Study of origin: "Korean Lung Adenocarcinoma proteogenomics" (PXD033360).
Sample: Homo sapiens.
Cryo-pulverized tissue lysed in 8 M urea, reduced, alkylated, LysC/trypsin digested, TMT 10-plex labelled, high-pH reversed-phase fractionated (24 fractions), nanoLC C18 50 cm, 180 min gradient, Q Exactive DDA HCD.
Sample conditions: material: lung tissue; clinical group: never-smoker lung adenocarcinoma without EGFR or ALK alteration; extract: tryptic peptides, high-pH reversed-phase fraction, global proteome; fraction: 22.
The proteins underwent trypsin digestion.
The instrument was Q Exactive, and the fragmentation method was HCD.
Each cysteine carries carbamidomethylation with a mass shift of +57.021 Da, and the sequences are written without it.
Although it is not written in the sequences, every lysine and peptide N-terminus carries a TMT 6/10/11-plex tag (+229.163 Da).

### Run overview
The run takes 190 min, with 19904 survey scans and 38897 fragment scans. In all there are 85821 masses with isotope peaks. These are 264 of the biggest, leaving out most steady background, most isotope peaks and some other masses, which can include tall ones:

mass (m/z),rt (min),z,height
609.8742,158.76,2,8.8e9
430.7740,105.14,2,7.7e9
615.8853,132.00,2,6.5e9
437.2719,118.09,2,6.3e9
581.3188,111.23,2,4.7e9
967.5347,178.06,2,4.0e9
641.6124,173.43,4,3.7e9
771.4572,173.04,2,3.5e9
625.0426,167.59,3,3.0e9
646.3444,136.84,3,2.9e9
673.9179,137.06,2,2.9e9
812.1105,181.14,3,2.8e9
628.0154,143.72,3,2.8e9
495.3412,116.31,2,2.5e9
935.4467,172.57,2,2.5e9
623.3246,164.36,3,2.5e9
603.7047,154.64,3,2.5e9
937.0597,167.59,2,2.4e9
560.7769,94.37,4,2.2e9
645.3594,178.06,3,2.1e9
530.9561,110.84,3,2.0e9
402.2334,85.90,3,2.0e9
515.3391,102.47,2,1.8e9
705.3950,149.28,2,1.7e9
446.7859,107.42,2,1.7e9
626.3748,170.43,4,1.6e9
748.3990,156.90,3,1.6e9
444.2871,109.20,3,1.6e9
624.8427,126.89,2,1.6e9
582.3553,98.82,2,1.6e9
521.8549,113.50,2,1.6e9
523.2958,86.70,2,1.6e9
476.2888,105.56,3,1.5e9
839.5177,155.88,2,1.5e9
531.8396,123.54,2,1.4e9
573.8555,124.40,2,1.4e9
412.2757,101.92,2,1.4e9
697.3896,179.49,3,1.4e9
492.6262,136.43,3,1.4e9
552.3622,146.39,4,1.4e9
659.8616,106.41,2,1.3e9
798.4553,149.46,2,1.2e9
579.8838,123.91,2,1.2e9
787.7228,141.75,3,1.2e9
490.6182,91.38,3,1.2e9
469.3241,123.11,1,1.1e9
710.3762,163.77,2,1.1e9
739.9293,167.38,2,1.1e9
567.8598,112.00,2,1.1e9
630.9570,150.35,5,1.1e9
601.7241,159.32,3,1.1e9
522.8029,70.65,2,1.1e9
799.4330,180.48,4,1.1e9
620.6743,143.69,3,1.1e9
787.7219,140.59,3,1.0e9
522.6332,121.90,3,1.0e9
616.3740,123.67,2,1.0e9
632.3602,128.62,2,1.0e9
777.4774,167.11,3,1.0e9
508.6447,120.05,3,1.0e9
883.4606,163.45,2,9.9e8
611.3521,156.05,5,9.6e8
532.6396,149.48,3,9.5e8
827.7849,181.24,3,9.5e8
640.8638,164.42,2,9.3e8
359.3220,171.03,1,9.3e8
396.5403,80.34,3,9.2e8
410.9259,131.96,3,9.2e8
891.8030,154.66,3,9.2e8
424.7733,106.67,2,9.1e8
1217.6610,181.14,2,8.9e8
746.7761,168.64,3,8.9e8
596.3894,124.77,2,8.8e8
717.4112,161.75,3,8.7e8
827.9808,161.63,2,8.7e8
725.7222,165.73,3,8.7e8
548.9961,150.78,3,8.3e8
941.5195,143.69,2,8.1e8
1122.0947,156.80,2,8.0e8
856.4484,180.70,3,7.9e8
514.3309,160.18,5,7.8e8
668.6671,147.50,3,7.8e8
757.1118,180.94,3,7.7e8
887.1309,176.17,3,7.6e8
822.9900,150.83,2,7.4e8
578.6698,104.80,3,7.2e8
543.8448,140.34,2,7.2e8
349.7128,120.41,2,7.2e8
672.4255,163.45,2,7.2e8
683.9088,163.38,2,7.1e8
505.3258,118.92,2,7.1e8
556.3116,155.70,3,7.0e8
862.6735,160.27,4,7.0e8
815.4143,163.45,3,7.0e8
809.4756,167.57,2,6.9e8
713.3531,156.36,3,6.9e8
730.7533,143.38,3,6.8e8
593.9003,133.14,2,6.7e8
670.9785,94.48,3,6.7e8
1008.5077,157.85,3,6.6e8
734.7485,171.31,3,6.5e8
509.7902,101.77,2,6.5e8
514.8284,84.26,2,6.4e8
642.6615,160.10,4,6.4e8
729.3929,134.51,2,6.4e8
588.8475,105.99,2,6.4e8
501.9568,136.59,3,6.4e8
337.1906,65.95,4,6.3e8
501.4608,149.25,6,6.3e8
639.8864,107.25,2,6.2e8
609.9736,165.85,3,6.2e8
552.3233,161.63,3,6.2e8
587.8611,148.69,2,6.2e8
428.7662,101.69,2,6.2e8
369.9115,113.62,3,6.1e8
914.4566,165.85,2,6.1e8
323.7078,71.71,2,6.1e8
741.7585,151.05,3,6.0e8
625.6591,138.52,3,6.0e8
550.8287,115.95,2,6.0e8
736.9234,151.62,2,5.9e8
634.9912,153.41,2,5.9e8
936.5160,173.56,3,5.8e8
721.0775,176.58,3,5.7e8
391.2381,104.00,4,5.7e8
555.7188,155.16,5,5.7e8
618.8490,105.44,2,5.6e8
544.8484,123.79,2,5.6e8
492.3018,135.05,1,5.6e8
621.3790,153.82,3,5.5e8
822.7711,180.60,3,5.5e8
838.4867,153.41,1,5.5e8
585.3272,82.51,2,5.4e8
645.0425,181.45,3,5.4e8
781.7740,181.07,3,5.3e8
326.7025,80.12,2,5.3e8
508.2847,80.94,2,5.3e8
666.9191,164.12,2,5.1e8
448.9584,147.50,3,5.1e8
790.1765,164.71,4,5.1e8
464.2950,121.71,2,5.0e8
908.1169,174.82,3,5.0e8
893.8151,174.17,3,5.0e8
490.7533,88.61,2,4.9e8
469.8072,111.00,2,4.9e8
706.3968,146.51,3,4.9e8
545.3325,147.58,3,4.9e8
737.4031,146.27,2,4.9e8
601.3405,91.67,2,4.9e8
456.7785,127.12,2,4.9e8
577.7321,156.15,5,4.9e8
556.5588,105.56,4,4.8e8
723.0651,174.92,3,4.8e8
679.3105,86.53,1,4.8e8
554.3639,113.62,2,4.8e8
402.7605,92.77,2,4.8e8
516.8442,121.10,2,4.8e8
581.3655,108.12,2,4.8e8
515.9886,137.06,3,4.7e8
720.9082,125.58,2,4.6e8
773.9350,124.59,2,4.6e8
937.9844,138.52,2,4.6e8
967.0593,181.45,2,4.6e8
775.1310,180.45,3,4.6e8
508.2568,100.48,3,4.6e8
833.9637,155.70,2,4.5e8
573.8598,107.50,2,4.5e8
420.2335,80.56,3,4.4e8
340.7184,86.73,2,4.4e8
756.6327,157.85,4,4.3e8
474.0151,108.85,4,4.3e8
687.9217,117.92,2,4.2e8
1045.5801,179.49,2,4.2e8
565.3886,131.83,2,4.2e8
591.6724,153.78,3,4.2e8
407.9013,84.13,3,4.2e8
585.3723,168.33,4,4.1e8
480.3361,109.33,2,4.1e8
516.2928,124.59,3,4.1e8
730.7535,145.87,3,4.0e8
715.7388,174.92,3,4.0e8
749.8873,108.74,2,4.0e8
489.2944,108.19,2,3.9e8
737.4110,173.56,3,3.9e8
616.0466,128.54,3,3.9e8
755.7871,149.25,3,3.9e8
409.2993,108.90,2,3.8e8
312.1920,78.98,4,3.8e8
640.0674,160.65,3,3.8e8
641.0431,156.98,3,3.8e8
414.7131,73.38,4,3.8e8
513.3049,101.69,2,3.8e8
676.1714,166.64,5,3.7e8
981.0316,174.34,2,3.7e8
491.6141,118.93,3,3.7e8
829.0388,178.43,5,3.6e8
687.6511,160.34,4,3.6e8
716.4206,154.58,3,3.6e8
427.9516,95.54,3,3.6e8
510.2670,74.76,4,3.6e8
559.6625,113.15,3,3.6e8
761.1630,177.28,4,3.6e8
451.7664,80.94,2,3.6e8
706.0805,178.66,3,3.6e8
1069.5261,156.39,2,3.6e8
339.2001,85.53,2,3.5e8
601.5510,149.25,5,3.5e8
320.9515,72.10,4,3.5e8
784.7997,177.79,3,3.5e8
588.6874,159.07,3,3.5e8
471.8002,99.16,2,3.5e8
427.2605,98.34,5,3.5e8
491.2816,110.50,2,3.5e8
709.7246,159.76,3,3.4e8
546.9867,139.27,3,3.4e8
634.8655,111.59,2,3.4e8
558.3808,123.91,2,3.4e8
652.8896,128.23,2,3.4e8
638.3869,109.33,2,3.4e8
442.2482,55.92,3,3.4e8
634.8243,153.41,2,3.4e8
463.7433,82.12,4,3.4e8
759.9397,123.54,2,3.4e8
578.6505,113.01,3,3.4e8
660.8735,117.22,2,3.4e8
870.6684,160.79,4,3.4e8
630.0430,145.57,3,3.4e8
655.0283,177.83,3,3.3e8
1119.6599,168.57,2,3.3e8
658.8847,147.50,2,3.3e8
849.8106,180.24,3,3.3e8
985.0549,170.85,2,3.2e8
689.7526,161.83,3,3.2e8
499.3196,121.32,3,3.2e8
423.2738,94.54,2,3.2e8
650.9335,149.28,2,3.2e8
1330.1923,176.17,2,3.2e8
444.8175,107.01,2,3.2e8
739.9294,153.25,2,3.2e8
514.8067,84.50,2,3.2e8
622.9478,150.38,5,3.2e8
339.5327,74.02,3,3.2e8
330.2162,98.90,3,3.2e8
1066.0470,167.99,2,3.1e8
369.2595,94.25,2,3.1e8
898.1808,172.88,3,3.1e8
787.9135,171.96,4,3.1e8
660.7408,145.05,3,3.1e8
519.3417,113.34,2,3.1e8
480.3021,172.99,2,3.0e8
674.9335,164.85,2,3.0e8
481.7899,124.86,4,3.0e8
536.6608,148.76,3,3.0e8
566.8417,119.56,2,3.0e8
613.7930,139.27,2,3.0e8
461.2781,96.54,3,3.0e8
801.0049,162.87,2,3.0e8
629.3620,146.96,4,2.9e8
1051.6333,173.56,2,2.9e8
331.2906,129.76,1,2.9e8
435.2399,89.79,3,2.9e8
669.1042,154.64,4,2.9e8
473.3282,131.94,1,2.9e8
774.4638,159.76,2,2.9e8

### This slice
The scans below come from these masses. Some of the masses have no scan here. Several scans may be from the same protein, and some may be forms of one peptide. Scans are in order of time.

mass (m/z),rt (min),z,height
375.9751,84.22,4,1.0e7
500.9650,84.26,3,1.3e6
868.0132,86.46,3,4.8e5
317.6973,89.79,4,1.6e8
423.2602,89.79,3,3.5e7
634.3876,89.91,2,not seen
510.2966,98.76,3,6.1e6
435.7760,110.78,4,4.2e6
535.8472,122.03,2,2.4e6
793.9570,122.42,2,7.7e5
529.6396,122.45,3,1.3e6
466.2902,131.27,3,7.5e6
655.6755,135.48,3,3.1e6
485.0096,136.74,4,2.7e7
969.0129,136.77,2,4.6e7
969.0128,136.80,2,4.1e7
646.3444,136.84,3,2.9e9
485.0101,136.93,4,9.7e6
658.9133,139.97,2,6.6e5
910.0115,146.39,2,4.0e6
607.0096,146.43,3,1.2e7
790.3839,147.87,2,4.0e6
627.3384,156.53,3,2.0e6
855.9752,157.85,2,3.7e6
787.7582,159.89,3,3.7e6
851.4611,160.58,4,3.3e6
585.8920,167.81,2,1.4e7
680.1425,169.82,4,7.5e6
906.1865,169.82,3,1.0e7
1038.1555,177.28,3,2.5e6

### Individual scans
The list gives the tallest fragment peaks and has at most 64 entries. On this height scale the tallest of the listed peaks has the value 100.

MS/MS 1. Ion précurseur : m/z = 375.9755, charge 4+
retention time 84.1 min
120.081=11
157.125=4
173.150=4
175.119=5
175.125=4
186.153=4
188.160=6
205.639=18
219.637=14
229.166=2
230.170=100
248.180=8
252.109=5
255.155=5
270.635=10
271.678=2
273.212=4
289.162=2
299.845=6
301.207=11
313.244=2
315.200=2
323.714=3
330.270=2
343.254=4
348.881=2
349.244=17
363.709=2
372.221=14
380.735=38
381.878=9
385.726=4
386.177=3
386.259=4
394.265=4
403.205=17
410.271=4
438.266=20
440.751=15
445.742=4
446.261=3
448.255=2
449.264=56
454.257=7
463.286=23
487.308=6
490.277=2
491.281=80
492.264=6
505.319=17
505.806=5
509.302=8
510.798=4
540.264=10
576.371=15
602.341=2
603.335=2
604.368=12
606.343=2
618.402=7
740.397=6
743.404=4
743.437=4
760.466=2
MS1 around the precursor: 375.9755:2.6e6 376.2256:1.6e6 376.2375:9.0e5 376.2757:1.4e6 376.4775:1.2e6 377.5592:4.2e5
Top hit: FNIHNNRK [fairly confident, 90%]
Protein: Zinc finger RNA-binding protein (ZFR, Q96KR1)
Peak annotations:
imm F: 120.08
tag ion: 230.17
internal HN: 252.11
y5+++: 299.85
y3-NH3++: 315.20
y3++: 323.71
a1: 349.24
y4-NH3++: 372.22
y4++: 380.74
y5-NH3++: 440.75
y5++: 449.26
a2: 463.29
b2: 491.28
y6++: 505.81
a3: 576.37
b3: 604.37
y4-NH3: 743.44
y4: 760.47

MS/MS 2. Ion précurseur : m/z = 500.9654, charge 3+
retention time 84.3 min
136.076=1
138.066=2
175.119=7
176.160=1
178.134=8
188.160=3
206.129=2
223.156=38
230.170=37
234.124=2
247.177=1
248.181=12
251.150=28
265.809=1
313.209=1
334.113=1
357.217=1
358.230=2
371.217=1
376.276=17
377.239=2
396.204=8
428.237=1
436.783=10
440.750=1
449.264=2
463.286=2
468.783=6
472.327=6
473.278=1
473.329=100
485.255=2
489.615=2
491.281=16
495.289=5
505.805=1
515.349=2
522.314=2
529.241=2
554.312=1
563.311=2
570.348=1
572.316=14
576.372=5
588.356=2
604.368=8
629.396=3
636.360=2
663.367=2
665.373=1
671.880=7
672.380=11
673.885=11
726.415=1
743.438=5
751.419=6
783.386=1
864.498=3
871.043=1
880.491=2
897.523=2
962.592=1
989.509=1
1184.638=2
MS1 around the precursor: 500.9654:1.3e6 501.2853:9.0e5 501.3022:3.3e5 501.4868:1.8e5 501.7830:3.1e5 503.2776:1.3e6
Same neutral mass as scan 1, at another charge and at about the same time. Shared peaks include that scan's b2, b3, y5++ and y6++.
Top hit: FNIHNNRK [confident, 99%]
Protein: Zinc finger RNA-binding protein (ZFR, Q96KR1)
Peak annotations:
tag ion: 230.17
b4++: 371.22
y1: 376.28
b1: 377.24
b5++: 428.24
y5-NH3++: 440.75
y5++: 449.26
a2: 463.29
b6++: 485.26
b2: 491.28
precursor-NH3+++: 495.29
y6++: 505.81
y2-NH3: 515.35
b7++: 563.31
a3: 576.37
b3: 604.37
y3-NH3: 629.40
y4-NH3: 743.44
y5-NH3: 880.49
y5: 897.52

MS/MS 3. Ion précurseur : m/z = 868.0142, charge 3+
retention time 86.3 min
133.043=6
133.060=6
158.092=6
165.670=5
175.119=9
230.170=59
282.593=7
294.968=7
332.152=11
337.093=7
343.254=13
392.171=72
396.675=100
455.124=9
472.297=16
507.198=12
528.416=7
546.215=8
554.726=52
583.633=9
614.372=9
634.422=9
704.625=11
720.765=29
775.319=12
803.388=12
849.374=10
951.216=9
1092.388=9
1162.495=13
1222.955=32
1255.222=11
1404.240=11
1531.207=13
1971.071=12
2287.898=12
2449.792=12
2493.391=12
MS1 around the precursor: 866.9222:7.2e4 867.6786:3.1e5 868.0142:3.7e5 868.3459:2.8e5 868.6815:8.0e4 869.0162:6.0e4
Top hit: LECNGENDCGDNSDERDCGR at M+1 [fairly confident, 90%] / LECNGEN[+0.9840]DCGDNSDERDCGR [doubtful, 5%]
Deamidation and a 13C precursor both add about 1 Da.
Protein: Complement component C6 (C6, P13671)
Peak annotations for the first candidate:
imm C(cam): 133.04
y1-NH3: 158.09
y1: 175.12
tag ion: 230.17
y5++: 332.15
b1: 343.25
y3: 392.17
y6++: 396.68
b2: 472.30
y4: 507.20
y9-NH3++: 546.22
y9++: 554.73
y12++: 720.77
y6-NH3: 775.32
b5: 803.39

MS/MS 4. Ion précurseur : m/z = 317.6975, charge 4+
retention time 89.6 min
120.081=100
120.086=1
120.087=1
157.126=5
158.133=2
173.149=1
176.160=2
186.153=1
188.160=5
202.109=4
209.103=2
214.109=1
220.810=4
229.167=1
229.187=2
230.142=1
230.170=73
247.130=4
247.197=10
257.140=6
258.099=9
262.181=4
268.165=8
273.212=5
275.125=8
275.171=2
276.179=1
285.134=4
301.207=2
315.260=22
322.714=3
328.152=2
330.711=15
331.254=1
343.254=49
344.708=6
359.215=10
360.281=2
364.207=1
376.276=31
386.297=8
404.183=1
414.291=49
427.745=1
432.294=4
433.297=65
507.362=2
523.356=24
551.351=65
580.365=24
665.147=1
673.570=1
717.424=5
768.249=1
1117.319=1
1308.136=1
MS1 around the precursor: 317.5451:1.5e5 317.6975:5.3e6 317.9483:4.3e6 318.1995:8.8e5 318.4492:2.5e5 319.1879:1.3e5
Top hit: LAHHFGK [confident, 99%]
Protein: Hemoglobin subunit beta (HBB, P68871) (or a close relative)
Peak annotations:
imm F: 120.08
internal AH: 209.10
b4+++: 230.14
tag ion: 230.17
internal HH-CO: 247.13
internal HF-CO: 257.14
internal HH: 275.13
b3++: 276.18
internal HF: 285.13
a1: 315.26
b1: 343.25
b4++: 344.71
y4++: 359.22
y1: 376.28
a2: 386.30
b2: 414.29
y5++: 427.75
y2: 433.30
a3: 523.36
b3: 551.35
y3: 580.37
y4: 717.42

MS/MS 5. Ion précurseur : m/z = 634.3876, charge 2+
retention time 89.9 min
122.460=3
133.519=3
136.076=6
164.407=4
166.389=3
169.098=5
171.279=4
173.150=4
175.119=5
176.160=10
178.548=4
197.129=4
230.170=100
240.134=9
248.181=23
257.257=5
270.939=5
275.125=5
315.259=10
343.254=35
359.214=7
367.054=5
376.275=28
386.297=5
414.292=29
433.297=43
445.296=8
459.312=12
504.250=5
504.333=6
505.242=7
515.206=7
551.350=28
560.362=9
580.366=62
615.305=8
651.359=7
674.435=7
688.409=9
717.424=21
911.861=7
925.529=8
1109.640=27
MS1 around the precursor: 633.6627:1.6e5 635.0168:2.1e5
Same neutral mass as scan 4, at another charge and at about the same time. Shared peaks include scan 4's b1, b2, b3, y1, y2, y3, y4 and y4++.
Top hit: LAHHFGK [confident, 99%]
Protein: Hemoglobin subunit beta (HBB, P68871) (or a close relative)
Peak annotations:
tag ion: 230.17
internal HH: 275.13
a1: 315.26
b1: 343.25
y4++: 359.21
y1: 376.28
a2: 386.30
b2: 414.29
y2: 433.30
b3: 551.35
y3: 580.37
b4: 688.41
y4: 717.42
y6: 925.53

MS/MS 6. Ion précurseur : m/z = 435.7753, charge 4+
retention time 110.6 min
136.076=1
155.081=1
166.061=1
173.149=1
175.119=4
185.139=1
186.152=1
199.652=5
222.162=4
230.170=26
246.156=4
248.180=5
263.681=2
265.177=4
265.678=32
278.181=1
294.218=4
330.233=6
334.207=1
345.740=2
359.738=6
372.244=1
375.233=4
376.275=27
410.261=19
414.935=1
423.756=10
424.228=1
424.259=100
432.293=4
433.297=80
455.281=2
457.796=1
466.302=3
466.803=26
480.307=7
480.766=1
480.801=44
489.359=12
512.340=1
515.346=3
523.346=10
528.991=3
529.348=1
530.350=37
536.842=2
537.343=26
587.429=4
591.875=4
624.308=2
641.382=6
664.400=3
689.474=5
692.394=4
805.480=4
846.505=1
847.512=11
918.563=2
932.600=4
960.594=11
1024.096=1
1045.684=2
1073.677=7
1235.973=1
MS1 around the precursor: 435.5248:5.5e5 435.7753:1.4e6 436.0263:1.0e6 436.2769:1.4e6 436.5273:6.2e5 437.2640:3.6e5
Top hit: KMEILHPGK [confident, 99%]
Protein: Complement component C6 (C6, P13671)
Peak annotations:
internal PG: 155.08
tag ion: 230.17
y3++: 265.68
b1++: 294.22
y4++: 334.21
b2++: 359.74
y1: 376.28
b3++: 424.26
y2: 433.30
b4++: 480.80
y3-H2O: 512.34
y3: 530.35
b5++: 537.34
b1: 587.43
b3: 847.51
a4: 932.60
b4: 960.59
a5: 1045.68
b5: 1073.68

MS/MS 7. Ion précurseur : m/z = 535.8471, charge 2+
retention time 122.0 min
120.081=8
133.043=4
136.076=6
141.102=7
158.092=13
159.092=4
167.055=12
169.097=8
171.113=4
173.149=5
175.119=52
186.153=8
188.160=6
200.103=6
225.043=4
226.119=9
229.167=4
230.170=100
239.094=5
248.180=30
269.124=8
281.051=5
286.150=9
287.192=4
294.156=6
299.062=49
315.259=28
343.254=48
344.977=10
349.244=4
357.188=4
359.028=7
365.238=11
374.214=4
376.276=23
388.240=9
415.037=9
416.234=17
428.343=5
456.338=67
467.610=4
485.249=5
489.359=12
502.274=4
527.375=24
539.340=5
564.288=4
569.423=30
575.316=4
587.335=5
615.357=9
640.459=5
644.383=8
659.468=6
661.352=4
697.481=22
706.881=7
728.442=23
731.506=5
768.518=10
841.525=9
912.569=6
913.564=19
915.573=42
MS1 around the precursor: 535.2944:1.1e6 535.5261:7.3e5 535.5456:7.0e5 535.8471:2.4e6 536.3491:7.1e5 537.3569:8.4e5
Top hit: ILIQAQR [fairly confident, 85%] / ILLQAQR [doubtful, 10%]
Leucine and isoleucine cannot be told apart here.
Protein: Signal transducer and activator of transcription 2 (STAT2, P52630) (or a close relative)
Peak annotations for the first candidate:
y1-NH3: 158.09
y1: 175.12
tag ion: 230.17
y2-NH3: 286.15
a1: 315.26
b1: 343.25
y3-NH3: 357.19
y3: 374.21
a2: 428.34
b2: 456.34
y4-NH3: 485.25
y4: 502.27
b3: 569.42
y5: 615.36
b4: 697.48
y6: 728.44
b5: 768.52

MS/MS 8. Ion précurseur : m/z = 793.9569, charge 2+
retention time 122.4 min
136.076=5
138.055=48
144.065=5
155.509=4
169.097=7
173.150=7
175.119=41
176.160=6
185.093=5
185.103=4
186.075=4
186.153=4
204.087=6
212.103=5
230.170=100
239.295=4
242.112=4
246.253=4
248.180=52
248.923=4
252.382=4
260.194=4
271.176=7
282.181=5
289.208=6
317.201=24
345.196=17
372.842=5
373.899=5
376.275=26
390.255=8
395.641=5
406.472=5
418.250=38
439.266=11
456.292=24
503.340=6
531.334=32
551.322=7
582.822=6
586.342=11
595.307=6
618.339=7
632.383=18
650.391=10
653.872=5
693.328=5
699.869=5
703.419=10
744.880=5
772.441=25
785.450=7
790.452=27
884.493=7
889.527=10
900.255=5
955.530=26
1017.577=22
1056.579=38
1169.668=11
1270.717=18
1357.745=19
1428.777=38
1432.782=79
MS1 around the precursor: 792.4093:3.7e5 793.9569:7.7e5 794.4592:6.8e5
Top hit: STITASVQNPALR [confident, 99%]
Protein: Stalled ribosome sensor GCN1 (GCN1, Q92616)
Peak annotations:
internal PA: 169.10
y1: 175.12
internal NP: 212.10
tag ion: 230.17
y2-NH3: 271.18
internal PAL: 282.18
a1: 289.21
b1: 317.20
a2: 390.26
b2: 418.25
y4-NH3: 439.27
y4: 456.29
a3: 503.34
b3: 531.33
b4: 632.38
b5: 703.42
b6-H2O: 772.44
precursor-NH3++: 785.45
b6: 790.45
y8: 884.49
b7: 889.53
y9: 955.53
b8: 1017.58
y10: 1056.58
y11: 1169.67
y12: 1270.72

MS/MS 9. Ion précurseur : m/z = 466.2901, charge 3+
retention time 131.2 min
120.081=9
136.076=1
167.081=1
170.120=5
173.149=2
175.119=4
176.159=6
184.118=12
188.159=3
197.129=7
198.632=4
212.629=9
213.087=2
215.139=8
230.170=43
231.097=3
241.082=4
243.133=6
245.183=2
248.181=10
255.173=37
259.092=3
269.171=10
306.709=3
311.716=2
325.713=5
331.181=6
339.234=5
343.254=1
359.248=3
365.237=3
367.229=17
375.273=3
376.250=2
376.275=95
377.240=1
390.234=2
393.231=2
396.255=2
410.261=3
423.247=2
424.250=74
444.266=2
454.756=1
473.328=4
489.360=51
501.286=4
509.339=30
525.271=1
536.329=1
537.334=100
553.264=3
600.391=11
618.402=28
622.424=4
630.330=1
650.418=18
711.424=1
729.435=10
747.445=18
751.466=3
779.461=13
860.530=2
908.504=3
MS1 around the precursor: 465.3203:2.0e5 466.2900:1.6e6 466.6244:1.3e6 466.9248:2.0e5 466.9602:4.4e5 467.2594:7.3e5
Top hit: HGLLEELK [confident, 99%]
Protein: Stalled ribosome sensor GCN1 (GCN1, Q92616)
Peak annotations:
b1++: 184.12
b2++: 212.63
internal LE-CO: 215.14
tag ion: 230.17
internal EE-CO: 231.10
internal EE-H2O: 241.08
internal LE: 243.13
y2++: 245.18
internal EE: 259.09
b3++: 269.17
b4++: 325.71
a1: 339.23
y1-NH3: 359.25
b1: 367.23
y1: 376.28
b5++: 390.23
a2: 396.26
b2: 424.25
b6++: 454.76
y2: 489.36
a3: 509.34
b3: 537.33
y3-H2O: 600.39
y3: 618.40
a4: 622.42
b4: 650.42
y4-H2O: 729.44
y4: 747.45
a5: 751.47
b5: 779.46
y5: 860.53
b6: 908.50

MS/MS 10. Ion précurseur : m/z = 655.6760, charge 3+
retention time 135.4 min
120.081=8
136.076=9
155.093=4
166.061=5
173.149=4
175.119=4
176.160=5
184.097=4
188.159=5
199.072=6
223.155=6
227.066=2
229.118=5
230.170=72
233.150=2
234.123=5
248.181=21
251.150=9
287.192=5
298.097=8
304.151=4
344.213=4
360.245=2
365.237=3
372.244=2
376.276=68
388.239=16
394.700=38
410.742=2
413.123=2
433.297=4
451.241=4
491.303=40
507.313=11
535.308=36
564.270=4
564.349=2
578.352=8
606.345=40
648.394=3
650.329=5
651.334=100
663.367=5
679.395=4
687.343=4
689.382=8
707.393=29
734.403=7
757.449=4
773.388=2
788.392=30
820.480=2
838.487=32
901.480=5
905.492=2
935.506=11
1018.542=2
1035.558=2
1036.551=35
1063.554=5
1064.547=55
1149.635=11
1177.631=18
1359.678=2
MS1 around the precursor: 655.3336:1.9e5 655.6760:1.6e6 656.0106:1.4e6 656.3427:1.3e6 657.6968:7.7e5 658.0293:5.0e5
Top hit: GTFATLS[+27.9949]ELHCDK [fairly confident, 90%]
Protein: Hemoglobin subunit beta (HBB, P68871) (or a close relative)
Peak annotations:
imm F: 120.08
internal LH-CO: 223.16
internal LS[+27.9949]: 229.12
tag ion: 230.17
internal LH: 251.15
b1: 287.19
internal HC: 298.10
a2: 360.25
y1: 376.28
b2: 388.24
y4++: 394.70
internal HCD: 413.12
y5++: 451.24
y2: 491.30
a3: 507.31
b3: 535.31
y7-H2O++: 564.27
a4: 578.35
b4: 606.35
y3: 651.33
a5: 679.40
b5-H2O: 689.38
b5: 707.39
y4: 788.39
b6: 820.48
y5: 901.48
b7: 935.51
a8: 1036.55
b8: 1064.55
a9: 1149.64
b9: 1177.63
y9: 1359.68

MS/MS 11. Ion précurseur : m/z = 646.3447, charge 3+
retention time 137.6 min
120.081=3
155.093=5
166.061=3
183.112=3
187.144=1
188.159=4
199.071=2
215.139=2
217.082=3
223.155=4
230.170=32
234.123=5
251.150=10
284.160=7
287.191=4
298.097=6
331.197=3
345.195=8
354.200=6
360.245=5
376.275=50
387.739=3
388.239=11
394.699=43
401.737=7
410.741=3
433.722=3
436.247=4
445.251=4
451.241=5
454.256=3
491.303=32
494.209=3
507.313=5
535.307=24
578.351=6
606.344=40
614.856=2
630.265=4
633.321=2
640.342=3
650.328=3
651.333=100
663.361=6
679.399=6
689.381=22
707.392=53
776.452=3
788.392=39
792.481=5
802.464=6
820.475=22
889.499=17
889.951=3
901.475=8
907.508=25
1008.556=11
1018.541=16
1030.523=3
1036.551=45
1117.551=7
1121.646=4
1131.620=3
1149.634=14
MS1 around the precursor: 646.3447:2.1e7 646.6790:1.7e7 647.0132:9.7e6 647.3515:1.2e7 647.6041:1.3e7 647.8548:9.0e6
Against scan 10, this peptide measures about 27.99 Da lighter. Recurring here: that scan's b6, y1, y2, y3, y4, y4++, y5 and y5++. Shifted by that mass: scan 10's b7 to 907.51, b8 to 1036.55, b9 to 1149.63.
Top hit: GTFATLSELHCDK [confident, 99%]
Protein: Hemoglobin subunit beta (HBB, P68871) (or a close relative)
Peak annotations:
imm F: 120.08
internal TL-CO: 187.14
internal SE-H2O: 199.07
internal TL: 215.14
internal SE: 217.08
internal LH-CO: 223.16
tag ion: 230.17
internal LH: 251.15
b1: 287.19
internal HC: 298.10
a2: 360.25
y1: 376.28
b2: 388.24
y4++: 394.70
y5++: 451.24
y2: 491.30
a3: 507.31
b3: 535.31
a4: 578.35
b4: 606.34
y3-H2O: 633.32
precursor-H2O+++: 640.34
y3: 651.33
a5: 679.40
b5-H2O: 689.38
b5: 707.39
y4: 788.39
a6: 792.48
b6-H2O: 802.46
b6: 820.48
b7-H2O: 889.50
y5: 901.48
b7: 907.51
a8: 1008.56
b8-H2O: 1018.54
y6: 1030.52
b8: 1036.55
y7: 1117.55
a9: 1121.65
b9-H2O: 1131.62
b9: 1149.63

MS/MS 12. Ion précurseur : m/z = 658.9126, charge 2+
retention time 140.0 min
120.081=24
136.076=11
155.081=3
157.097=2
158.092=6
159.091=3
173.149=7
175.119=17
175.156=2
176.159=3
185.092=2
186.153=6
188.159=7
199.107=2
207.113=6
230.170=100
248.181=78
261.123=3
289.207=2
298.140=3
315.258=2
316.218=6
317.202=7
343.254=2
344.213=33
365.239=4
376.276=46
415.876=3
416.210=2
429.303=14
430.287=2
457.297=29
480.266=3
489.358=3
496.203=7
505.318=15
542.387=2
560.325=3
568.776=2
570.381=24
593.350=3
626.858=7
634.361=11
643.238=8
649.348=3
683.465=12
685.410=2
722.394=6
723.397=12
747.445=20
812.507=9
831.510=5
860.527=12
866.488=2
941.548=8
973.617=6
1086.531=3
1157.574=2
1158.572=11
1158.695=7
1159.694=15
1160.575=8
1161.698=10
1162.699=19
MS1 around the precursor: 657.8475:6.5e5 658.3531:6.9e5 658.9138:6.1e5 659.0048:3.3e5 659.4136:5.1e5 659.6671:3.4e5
Top hit: NLLLEEK [leaning, 70%] / NIILEEK [doubtful, 10%] / NLILEEK [doubtful, 10%] / NILLEEK [doubtful, 10%]
Leucine and isoleucine cannot be told apart here.
Protein: Signal transducer and activator of transcription 2 (STAT2, P52630) (or a close relative)
Peak annotations for the first candidate:
tag ion: 230.17
a1: 316.22
b1: 344.21
y1: 376.28
a2: 429.30
b2: 457.30
y2: 505.32
a3: 542.39
b3: 570.38
y3: 634.36
b4: 683.47
y4: 747.45
b5: 812.51
y5: 860.53
b6: 941.55
y6: 973.62

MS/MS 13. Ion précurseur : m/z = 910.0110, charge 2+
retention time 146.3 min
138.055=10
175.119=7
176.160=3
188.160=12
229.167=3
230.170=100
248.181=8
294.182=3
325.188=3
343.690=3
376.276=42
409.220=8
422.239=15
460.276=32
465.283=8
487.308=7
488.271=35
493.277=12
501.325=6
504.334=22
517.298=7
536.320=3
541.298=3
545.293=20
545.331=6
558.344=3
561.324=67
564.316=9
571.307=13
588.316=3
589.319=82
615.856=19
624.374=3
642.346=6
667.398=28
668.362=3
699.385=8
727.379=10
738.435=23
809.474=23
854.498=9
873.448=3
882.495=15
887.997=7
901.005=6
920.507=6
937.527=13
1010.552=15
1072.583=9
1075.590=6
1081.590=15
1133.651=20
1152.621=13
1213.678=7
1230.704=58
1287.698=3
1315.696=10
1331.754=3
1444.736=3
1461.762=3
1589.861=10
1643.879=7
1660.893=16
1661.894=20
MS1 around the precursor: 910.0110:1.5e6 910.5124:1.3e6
Top hit: E[-18.0106]FTPPVQAAYQK [fairly confident, 90%]
Protein: Hemoglobin subunit beta (HBB, P68871) (or a close relative)
Peak annotations:
tag ion: 230.17
internal PPV: 294.18
internal PVQ: 325.19
y1: 376.28
internal PPVQ: 422.24
a2: 460.28
y2-NH3: 487.31
b2: 488.27
internal PPVQA: 493.28
y2: 504.33
a3: 561.32
internal PPVQAA: 564.32
b3-H2O: 571.31
b3: 589.32
y9++: 615.86
y3: 667.40
b4-H2O: 668.36
y4: 738.44
y5: 809.47
a6: 854.50
b6: 882.50
precursor-H2O++: 901.01
y6-NH3: 920.51
y6: 937.53
b7: 1010.55
b8: 1081.59
y8: 1133.65
b9: 1152.62
y9-NH3: 1213.68
y9: 1230.70
a10: 1287.70
b10: 1315.70
y10: 1331.75

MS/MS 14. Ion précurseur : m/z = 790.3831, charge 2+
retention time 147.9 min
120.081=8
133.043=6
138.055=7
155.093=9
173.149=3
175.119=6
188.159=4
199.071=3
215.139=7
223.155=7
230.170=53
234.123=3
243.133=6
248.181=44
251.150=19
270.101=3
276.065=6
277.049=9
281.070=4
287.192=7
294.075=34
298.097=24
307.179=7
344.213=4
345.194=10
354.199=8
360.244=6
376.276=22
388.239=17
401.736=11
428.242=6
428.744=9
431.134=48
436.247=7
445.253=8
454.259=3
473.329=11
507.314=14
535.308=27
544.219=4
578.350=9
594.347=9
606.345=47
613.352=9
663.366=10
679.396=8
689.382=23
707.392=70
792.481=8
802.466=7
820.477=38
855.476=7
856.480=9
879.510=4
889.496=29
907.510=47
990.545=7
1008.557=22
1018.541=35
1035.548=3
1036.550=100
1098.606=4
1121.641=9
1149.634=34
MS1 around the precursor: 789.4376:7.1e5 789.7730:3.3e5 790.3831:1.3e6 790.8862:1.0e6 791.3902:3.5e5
Relative to scan 11, the neutral mass is about 357.26 Da lighter. Shared peaks include scan 11's b2, b3, b4, b5, b6, b7, b8 and b9. Moved by the same mass: scan 11's y3 to 294.08 (y2 here), y4 to 431.13 (y3 here), y5 to 544.22 (y4 here).
Top hit: GTFATLSELHCD [confident, 99%]
Protein: Hemoglobin subunit beta (HBB, P68871) (or a close relative)
Peak annotations:
imm F: 120.08
imm C(cam): 133.04
internal TL: 215.14
internal LH-CO: 223.16
tag ion: 230.17
internal EL: 243.13
internal LH: 251.15
internal HC-CO: 270.10
y2-H2O: 276.07
b1: 287.19
y2: 294.08
internal HC: 298.10
a2: 360.24
b2: 388.24
y3: 431.13
a3: 507.31
b3: 535.31
y4: 544.22
a4: 578.35
b4: 606.35
a5: 679.40
b5-H2O: 689.38
b5: 707.39
a6: 792.48
b6-H2O: 802.47
b6: 820.48
a7: 879.51
b7-H2O: 889.50
b7: 907.51
a8: 1008.56
b8-H2O: 1018.54
b8: 1036.55
a9: 1121.64
b9: 1149.63

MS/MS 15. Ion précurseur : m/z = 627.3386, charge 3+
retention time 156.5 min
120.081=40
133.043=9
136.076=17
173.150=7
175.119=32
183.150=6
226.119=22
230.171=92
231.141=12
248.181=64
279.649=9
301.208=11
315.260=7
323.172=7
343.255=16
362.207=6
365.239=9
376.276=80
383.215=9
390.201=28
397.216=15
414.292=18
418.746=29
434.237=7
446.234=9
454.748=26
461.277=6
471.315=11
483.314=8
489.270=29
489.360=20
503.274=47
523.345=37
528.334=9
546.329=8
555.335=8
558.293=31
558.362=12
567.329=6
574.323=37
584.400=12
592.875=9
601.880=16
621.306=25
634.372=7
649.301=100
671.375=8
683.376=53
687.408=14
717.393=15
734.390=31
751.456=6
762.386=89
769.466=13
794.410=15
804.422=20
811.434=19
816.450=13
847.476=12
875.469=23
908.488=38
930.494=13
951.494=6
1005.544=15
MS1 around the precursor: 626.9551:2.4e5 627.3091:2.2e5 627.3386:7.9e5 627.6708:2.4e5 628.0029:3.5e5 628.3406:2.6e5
Top hit: CVCLLPPQCFK [confident, 99%]
Protein: Complement component C6 (C6, P13671)
Peak annotations:
imm F: 120.08
imm C(cam): 133.04
internal PQ: 226.12
tag ion: 230.17
internal PPQ: 323.17
a1: 362.21
y1: 376.28
b1: 390.20
y5-NH3++: 446.23
y5++: 454.75
a2: 461.28
b2: 489.27
y6++: 503.27
y2: 523.35
a3: 621.31
b3: 649.30
y3: 683.38
a4: 734.39
b4: 762.39
y4-NH3: 794.41
y4: 811.43
a5: 847.48
b5: 875.47
y5: 908.49
y6: 1005.54

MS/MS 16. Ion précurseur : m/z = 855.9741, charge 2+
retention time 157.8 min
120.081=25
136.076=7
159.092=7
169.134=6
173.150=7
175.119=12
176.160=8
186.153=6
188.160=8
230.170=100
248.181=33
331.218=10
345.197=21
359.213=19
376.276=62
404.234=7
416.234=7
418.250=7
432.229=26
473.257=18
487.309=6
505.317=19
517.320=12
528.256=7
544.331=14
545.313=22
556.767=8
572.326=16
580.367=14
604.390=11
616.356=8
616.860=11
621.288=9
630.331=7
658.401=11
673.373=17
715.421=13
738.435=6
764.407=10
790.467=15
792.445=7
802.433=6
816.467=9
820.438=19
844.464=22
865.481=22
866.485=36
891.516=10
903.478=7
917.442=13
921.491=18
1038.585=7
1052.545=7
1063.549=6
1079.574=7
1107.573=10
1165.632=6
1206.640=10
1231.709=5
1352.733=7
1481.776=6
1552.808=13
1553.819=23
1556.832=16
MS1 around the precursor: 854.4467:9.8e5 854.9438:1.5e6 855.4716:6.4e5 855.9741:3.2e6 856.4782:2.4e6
Top hit: EGGVTFTWVEK [confident, 99%]
Protein: Signal transducer and activator of transcription 3 (STAT3, P40763)
Peak annotations:
imm F: 120.08
imm W: 159.09
tag ion: 230.17
a1: 331.22
b1: 359.21
y1: 376.28
b2: 416.23
b3: 473.26
y2-H2O: 487.31
y2: 505.32
a4: 544.33
b4: 572.33
y3: 604.39
b5: 673.37
y4: 790.47
a6: 792.45
b6-H2O: 802.43
b6: 820.44
y5: 891.52
b7-H2O: 903.48
b7: 921.49
y6: 1038.59
a8: 1079.57
b8: 1107.57
b9: 1206.64
y10: 1352.73

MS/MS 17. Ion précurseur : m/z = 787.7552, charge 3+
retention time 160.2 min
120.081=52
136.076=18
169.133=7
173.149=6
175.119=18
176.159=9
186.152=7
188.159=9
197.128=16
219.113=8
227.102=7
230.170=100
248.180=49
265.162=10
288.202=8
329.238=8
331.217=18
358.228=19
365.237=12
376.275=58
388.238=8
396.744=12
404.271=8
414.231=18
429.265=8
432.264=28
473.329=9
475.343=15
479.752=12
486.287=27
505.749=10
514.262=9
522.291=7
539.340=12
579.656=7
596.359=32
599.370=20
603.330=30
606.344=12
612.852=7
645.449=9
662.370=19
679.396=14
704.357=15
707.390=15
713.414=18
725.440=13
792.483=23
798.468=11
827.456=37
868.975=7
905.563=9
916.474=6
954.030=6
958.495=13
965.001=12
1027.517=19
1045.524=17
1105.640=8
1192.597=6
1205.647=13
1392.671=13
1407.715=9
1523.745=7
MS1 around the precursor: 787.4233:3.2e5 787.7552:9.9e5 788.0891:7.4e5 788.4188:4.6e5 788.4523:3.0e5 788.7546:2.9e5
Top hit: QQLNNMSFAEIIM[+15.9949]GYK [fairly confident, 90%]
Protein: Signal transducer and activator of transcription 3 (STAT3, P40763)
Peak annotations:
imm F: 120.08
imm Y: 136.08
tag ion: 230.17
b1: 358.23
y1: 376.28
b2: 486.29
y2: 539.34
y3: 596.36
b3: 599.37
y4-CH4SO: 679.40
b4: 713.41
y5-CH4SO: 792.48
b5: 827.46
y6-CH4SO: 905.56
b6: 958.50
b7-H2O: 1027.52
b7: 1045.52
y8-CH4SO: 1105.64
b8: 1192.60
b10: 1392.67

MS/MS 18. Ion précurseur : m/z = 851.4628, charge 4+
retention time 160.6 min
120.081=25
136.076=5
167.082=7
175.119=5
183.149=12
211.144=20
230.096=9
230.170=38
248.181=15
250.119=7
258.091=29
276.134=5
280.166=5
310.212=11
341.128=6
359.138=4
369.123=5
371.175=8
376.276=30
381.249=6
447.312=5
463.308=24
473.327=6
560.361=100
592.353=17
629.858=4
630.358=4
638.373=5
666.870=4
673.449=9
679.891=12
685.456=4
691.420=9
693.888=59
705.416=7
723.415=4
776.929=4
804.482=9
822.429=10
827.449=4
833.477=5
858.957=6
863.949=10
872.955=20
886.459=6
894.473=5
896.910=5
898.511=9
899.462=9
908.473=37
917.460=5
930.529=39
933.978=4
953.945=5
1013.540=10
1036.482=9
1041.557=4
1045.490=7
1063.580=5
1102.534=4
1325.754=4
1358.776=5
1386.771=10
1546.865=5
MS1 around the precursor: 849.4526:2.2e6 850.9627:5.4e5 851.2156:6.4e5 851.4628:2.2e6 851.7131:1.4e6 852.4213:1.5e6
Top hit: SVLRPSQFGGQPCTAPLVAFQPCIPSK at M+2 [confident, 98%]
Protein: Complement component C6 (C6, P13671)
Peak annotations:
imm F: 120.08
internal PL-CO: 183.15
internal PL: 211.14
internal PC-CO: 230.10
tag ion: 230.17
internal PC: 258.09
internal QF: 276.13
internal PLV: 310.21
internal PCT-H2O: 341.13
internal PCT: 359.14
internal PCI: 371.18
y1: 376.28
internal APLV: 381.25
y2: 463.31
y3: 560.36
b10++: 629.86
b10++ M+1: 630.36
y4: 673.45
b4: 685.46
b11++: 693.89
b13++: 822.43
y5: 833.48
b14-H2O++: 863.95
b14++: 872.96
b15-H2O++: 899.46
b15++: 908.47
y6: 930.53
b17++: 1013.54
y7-NH3: 1041.56
a11: 1358.78
b11: 1386.77

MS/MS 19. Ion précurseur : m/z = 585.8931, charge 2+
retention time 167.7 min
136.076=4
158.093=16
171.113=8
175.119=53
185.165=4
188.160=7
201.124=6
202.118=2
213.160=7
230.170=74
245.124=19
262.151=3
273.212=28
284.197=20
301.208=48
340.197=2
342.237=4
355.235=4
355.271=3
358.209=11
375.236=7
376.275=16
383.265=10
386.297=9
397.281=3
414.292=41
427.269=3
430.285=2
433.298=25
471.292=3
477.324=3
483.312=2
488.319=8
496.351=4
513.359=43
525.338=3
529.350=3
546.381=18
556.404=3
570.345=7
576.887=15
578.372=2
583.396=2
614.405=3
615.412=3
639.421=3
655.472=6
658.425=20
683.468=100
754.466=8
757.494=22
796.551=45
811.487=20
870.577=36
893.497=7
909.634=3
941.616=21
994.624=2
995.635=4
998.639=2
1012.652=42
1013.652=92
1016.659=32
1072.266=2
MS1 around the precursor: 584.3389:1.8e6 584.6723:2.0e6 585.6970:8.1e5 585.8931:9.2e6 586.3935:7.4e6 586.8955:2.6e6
Top hit: ALVAVLLSR [confident, 99%]
Protein: Stalled ribosome sensor GCN1 (GCN1, Q92616)
Peak annotations:
y1-NH3: 158.09
internal VA: 171.11
y1: 175.12
internal LV-CO: 185.17
internal LS: 201.12
internal LV: 213.16
tag ion: 230.17
y2-NH3: 245.12
y2: 262.15
a1: 273.21
internal LVA: 284.20
b1: 301.21
y3-NH3: 358.21
y3: 375.24
internal LVAV: 383.27
a2: 386.30
internal AVLL: 397.28
b2: 414.29
y4-NH3: 471.29
y4: 488.32
b3: 513.36
precursor-H2O++: 576.89
a5: 655.47
y6: 658.43
b5: 683.47
y7: 757.49
b6: 796.55
y8: 870.58
b7: 909.63

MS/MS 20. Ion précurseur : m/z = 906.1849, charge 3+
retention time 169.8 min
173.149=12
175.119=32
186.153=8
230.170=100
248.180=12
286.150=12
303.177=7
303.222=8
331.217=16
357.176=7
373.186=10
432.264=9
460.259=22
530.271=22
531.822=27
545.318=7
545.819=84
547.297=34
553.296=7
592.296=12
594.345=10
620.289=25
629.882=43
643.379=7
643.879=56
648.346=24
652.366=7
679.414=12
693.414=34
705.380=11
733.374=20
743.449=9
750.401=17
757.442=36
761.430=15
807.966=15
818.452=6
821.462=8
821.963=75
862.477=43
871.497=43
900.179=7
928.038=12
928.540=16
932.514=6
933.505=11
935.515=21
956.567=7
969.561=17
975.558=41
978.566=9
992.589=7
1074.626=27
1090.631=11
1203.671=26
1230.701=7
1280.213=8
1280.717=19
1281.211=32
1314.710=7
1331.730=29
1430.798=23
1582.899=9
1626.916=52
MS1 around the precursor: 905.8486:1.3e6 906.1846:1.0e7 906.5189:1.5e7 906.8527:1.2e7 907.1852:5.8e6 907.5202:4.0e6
Top hit: TECIKPVVQEVLTITPFQR [confident, 99%]
Protein: Complement component C6 (C6, P13671)
Peak annotations:
y1: 175.12
tag ion: 230.17
y2-NH3: 286.15
y2: 303.18
a1: 303.22
b1: 331.22
internal VQE: 357.18
internal PFQ: 373.19
a2: 432.26
b2: 460.26
y4-NH3: 530.27
b5++: 545.82
y4: 547.30
internal PVVQE: 553.30
a3: 592.30
b6++: 594.35
b3: 620.29
b7++: 643.88
y5: 648.35
internal PVVQEV: 652.37
b8++: 693.41
a4: 705.38
b4: 733.37
b9++: 757.44
y6: 761.43
b10++: 821.96
y7: 862.48
b11++: 871.50
precursor-H2O+++: 900.18
b12++: 928.04
b12++ M+1: 928.54
b13-H2O++: 969.56
y8: 975.56
b13++: 978.57
y15++: 992.59
y9: 1074.63
b5: 1090.63
y10: 1203.67
y11-NH3: 1314.71
y11: 1331.73
y12: 1430.80
y14: 1626.92

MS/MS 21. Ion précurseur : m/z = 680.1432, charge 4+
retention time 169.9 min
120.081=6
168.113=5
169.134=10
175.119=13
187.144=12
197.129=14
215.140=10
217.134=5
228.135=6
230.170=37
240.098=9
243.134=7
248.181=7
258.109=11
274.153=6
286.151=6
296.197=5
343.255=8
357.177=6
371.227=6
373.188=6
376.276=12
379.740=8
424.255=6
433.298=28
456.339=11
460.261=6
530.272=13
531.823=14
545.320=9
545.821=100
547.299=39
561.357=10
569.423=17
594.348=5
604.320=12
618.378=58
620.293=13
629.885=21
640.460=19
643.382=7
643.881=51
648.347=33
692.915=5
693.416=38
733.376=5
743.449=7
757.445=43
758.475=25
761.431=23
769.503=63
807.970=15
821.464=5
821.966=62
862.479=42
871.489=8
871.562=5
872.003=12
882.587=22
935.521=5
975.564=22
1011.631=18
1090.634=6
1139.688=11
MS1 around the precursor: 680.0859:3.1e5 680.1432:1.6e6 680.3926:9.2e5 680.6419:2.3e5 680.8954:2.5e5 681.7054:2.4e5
Top hit: TECIKPVVQEVLTITPFQR at M+1 [confident, 99%]
Protein: Complement component C6 (C6, P13671)
Peak annotations:
imm F: 120.08
internal PV-CO: 169.13
y1: 175.12
internal LT-CO: 187.14
internal PV: 197.13
internal LT: 215.14
internal VQ: 228.14
tag ion: 230.17
internal QE-H2O: 240.10
internal QE: 258.11
y4++: 274.15
y2-NH3: 286.15
internal PVV: 296.20
internal VQE: 357.18
internal PFQ: 373.19
internal PVVQ: 424.26
b2: 460.26
y4-NH3: 530.27
b5++: 545.82
y4: 547.30
b6++: 594.35
b3: 620.29
b7++: 643.88
y5: 648.35
b8++: 693.42
b4: 733.38
b9++: 757.45
y6: 761.43
b10++: 821.97
y7: 862.48
y8: 975.56
b5: 1090.63

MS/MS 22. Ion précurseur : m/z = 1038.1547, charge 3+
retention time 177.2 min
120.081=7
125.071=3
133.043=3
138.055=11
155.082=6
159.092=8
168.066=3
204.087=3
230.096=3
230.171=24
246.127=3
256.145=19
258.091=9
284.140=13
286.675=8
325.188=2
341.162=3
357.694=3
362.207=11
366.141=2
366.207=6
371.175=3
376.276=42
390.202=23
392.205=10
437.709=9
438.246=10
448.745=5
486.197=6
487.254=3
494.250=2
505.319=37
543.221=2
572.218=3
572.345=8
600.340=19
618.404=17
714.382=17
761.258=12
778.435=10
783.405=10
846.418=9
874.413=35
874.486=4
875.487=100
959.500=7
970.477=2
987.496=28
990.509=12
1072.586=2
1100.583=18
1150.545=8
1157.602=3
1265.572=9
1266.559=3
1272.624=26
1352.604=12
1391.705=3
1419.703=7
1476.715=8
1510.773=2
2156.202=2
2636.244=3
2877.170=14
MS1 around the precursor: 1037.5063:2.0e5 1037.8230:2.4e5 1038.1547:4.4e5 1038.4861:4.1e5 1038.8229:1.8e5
Top hit: CPINCLLGDFGPWSDCDPCIEK at M+1 [confident, 99%]
Protein: Complement component C6 (C6, P13671)
Peak annotations:
imm F: 120.08
imm C(cam): 133.04
internal GP: 155.08
imm W: 159.09
internal PC-CO: 230.10
tag ion: 230.17
internal PW-CO: 256.15
internal PC: 258.09
internal PW: 284.14
internal PIN: 325.19
internal GPW: 341.16
a1: 362.21
internal PWS: 371.18
y1: 376.28
b1: 390.20
y5++: 438.25
internal PWSD: 486.20
b2: 487.25
y2: 505.32
a3: 572.35
b3: 600.34
y3: 618.40
b4: 714.38
internal PWSDCD: 761.26
y4: 778.44
a5: 846.42
b5: 874.41
y5: 875.49
a6: 959.50
b6-NH3: 970.48
b6: 987.50
y6: 990.51
a7: 1072.59
b7: 1100.58
y7: 1150.55
b8: 1157.60
y8: 1265.57
b9: 1272.62
y9: 1352.60
a10: 1391.71
b10: 1419.70
b11: 1476.72

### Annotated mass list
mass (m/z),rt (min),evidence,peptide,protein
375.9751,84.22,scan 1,FNIHNNRK,ZFR
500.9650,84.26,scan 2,FNIHNNRK,ZFR
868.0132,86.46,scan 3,LECNGENDCGDNSDERDCGR at M+1,C6
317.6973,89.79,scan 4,LAHHFGK,HBB (or a close relative)
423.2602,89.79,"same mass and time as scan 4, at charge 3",LAHHFGK,HBB (or a close relative)
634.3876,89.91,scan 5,LAHHFGK,HBB (or a close relative)
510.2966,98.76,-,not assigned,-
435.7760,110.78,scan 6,KMEILHPGK,C6
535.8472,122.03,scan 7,ILIQAQR,STAT2 (or a close relative)
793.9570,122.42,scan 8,STITASVQNPALR,GCN1
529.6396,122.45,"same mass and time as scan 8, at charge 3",STITASVQNPALR,GCN1
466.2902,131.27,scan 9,HGLLEELK,GCN1
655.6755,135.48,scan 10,GTFATLS[+27.9949]ELHCDK,HBB (or a close relative)
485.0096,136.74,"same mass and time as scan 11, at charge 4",GTFATLSELHCDK,HBB (or a close relative)
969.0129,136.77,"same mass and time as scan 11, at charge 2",GTFATLSELHCDK,HBB (or a close relative)
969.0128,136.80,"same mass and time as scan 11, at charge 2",GTFATLSELHCDK,HBB (or a close relative)
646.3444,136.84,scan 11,GTFATLSELHCDK,HBB (or a close relative)
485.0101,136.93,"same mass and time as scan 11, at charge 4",GTFATLSELHCDK,HBB (or a close relative)
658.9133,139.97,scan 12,NLLLEEK (I or L uncertain),STAT2 (or a close relative)
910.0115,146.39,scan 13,E[-18.0106]FTPPVQAAYQK,HBB (or a close relative)
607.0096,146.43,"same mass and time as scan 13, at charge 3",E[-18.0106]FTPPVQAAYQK,HBB (or a close relative)
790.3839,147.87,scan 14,GTFATLSELHCD,HBB (or a close relative)
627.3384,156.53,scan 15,CVCLLPPQCFK,C6
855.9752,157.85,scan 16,EGGVTFTWVEK,STAT3
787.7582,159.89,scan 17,QQLNNMSFAEIIM[+15.9949]GYK,STAT3
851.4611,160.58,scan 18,SVLRPSQFGGQPCTAPLVAFQPCIPSK at M+2,C6
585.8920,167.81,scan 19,ALVAVLLSR,GCN1
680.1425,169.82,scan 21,TECIKPVVQEVLTITPFQR at M+1,C6
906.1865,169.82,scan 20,TECIKPVVQEVLTITPFQR,C6
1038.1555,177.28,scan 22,CPINCLLGDFGPWSDCDPCIEK at M+1,C6

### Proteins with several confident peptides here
- Scans 3, 6, 15, 18, 20, 21 and 22: 6 peptides of Complement component C6 (C6, P13671). These scans cover residues 78-99, 105-131, 156-175, 702-720, 880-890 and 923-931 of its 934 residues.
- Scans 4, 5, 10, 11, 13 and 14: 4 peptides of Hemoglobin subunit beta (HBB, P68871). These scans cover residues 84-96 and 115-133 of its 147 residues.
- Scans 7 and 12: 2 peptides of Signal transducer and activator of transcription 2 (STAT2, P52630). These scans cover residues 110-116 and 118-124 of its 851 residues. Each could also come from a close relative.
- Scans 8, 9 and 19: 3 peptides of Stalled ribosome sensor GCN1 (GCN1, Q92616). These scans cover residues 568-576, 602-609 and 744-756 of its 2671 residues.
- Scans 16 and 17: 2 peptides of Signal transducer and activator of transcription 3 (STAT3, P40763). These scans cover residues 616-626 and 643-658 of its 770 residues.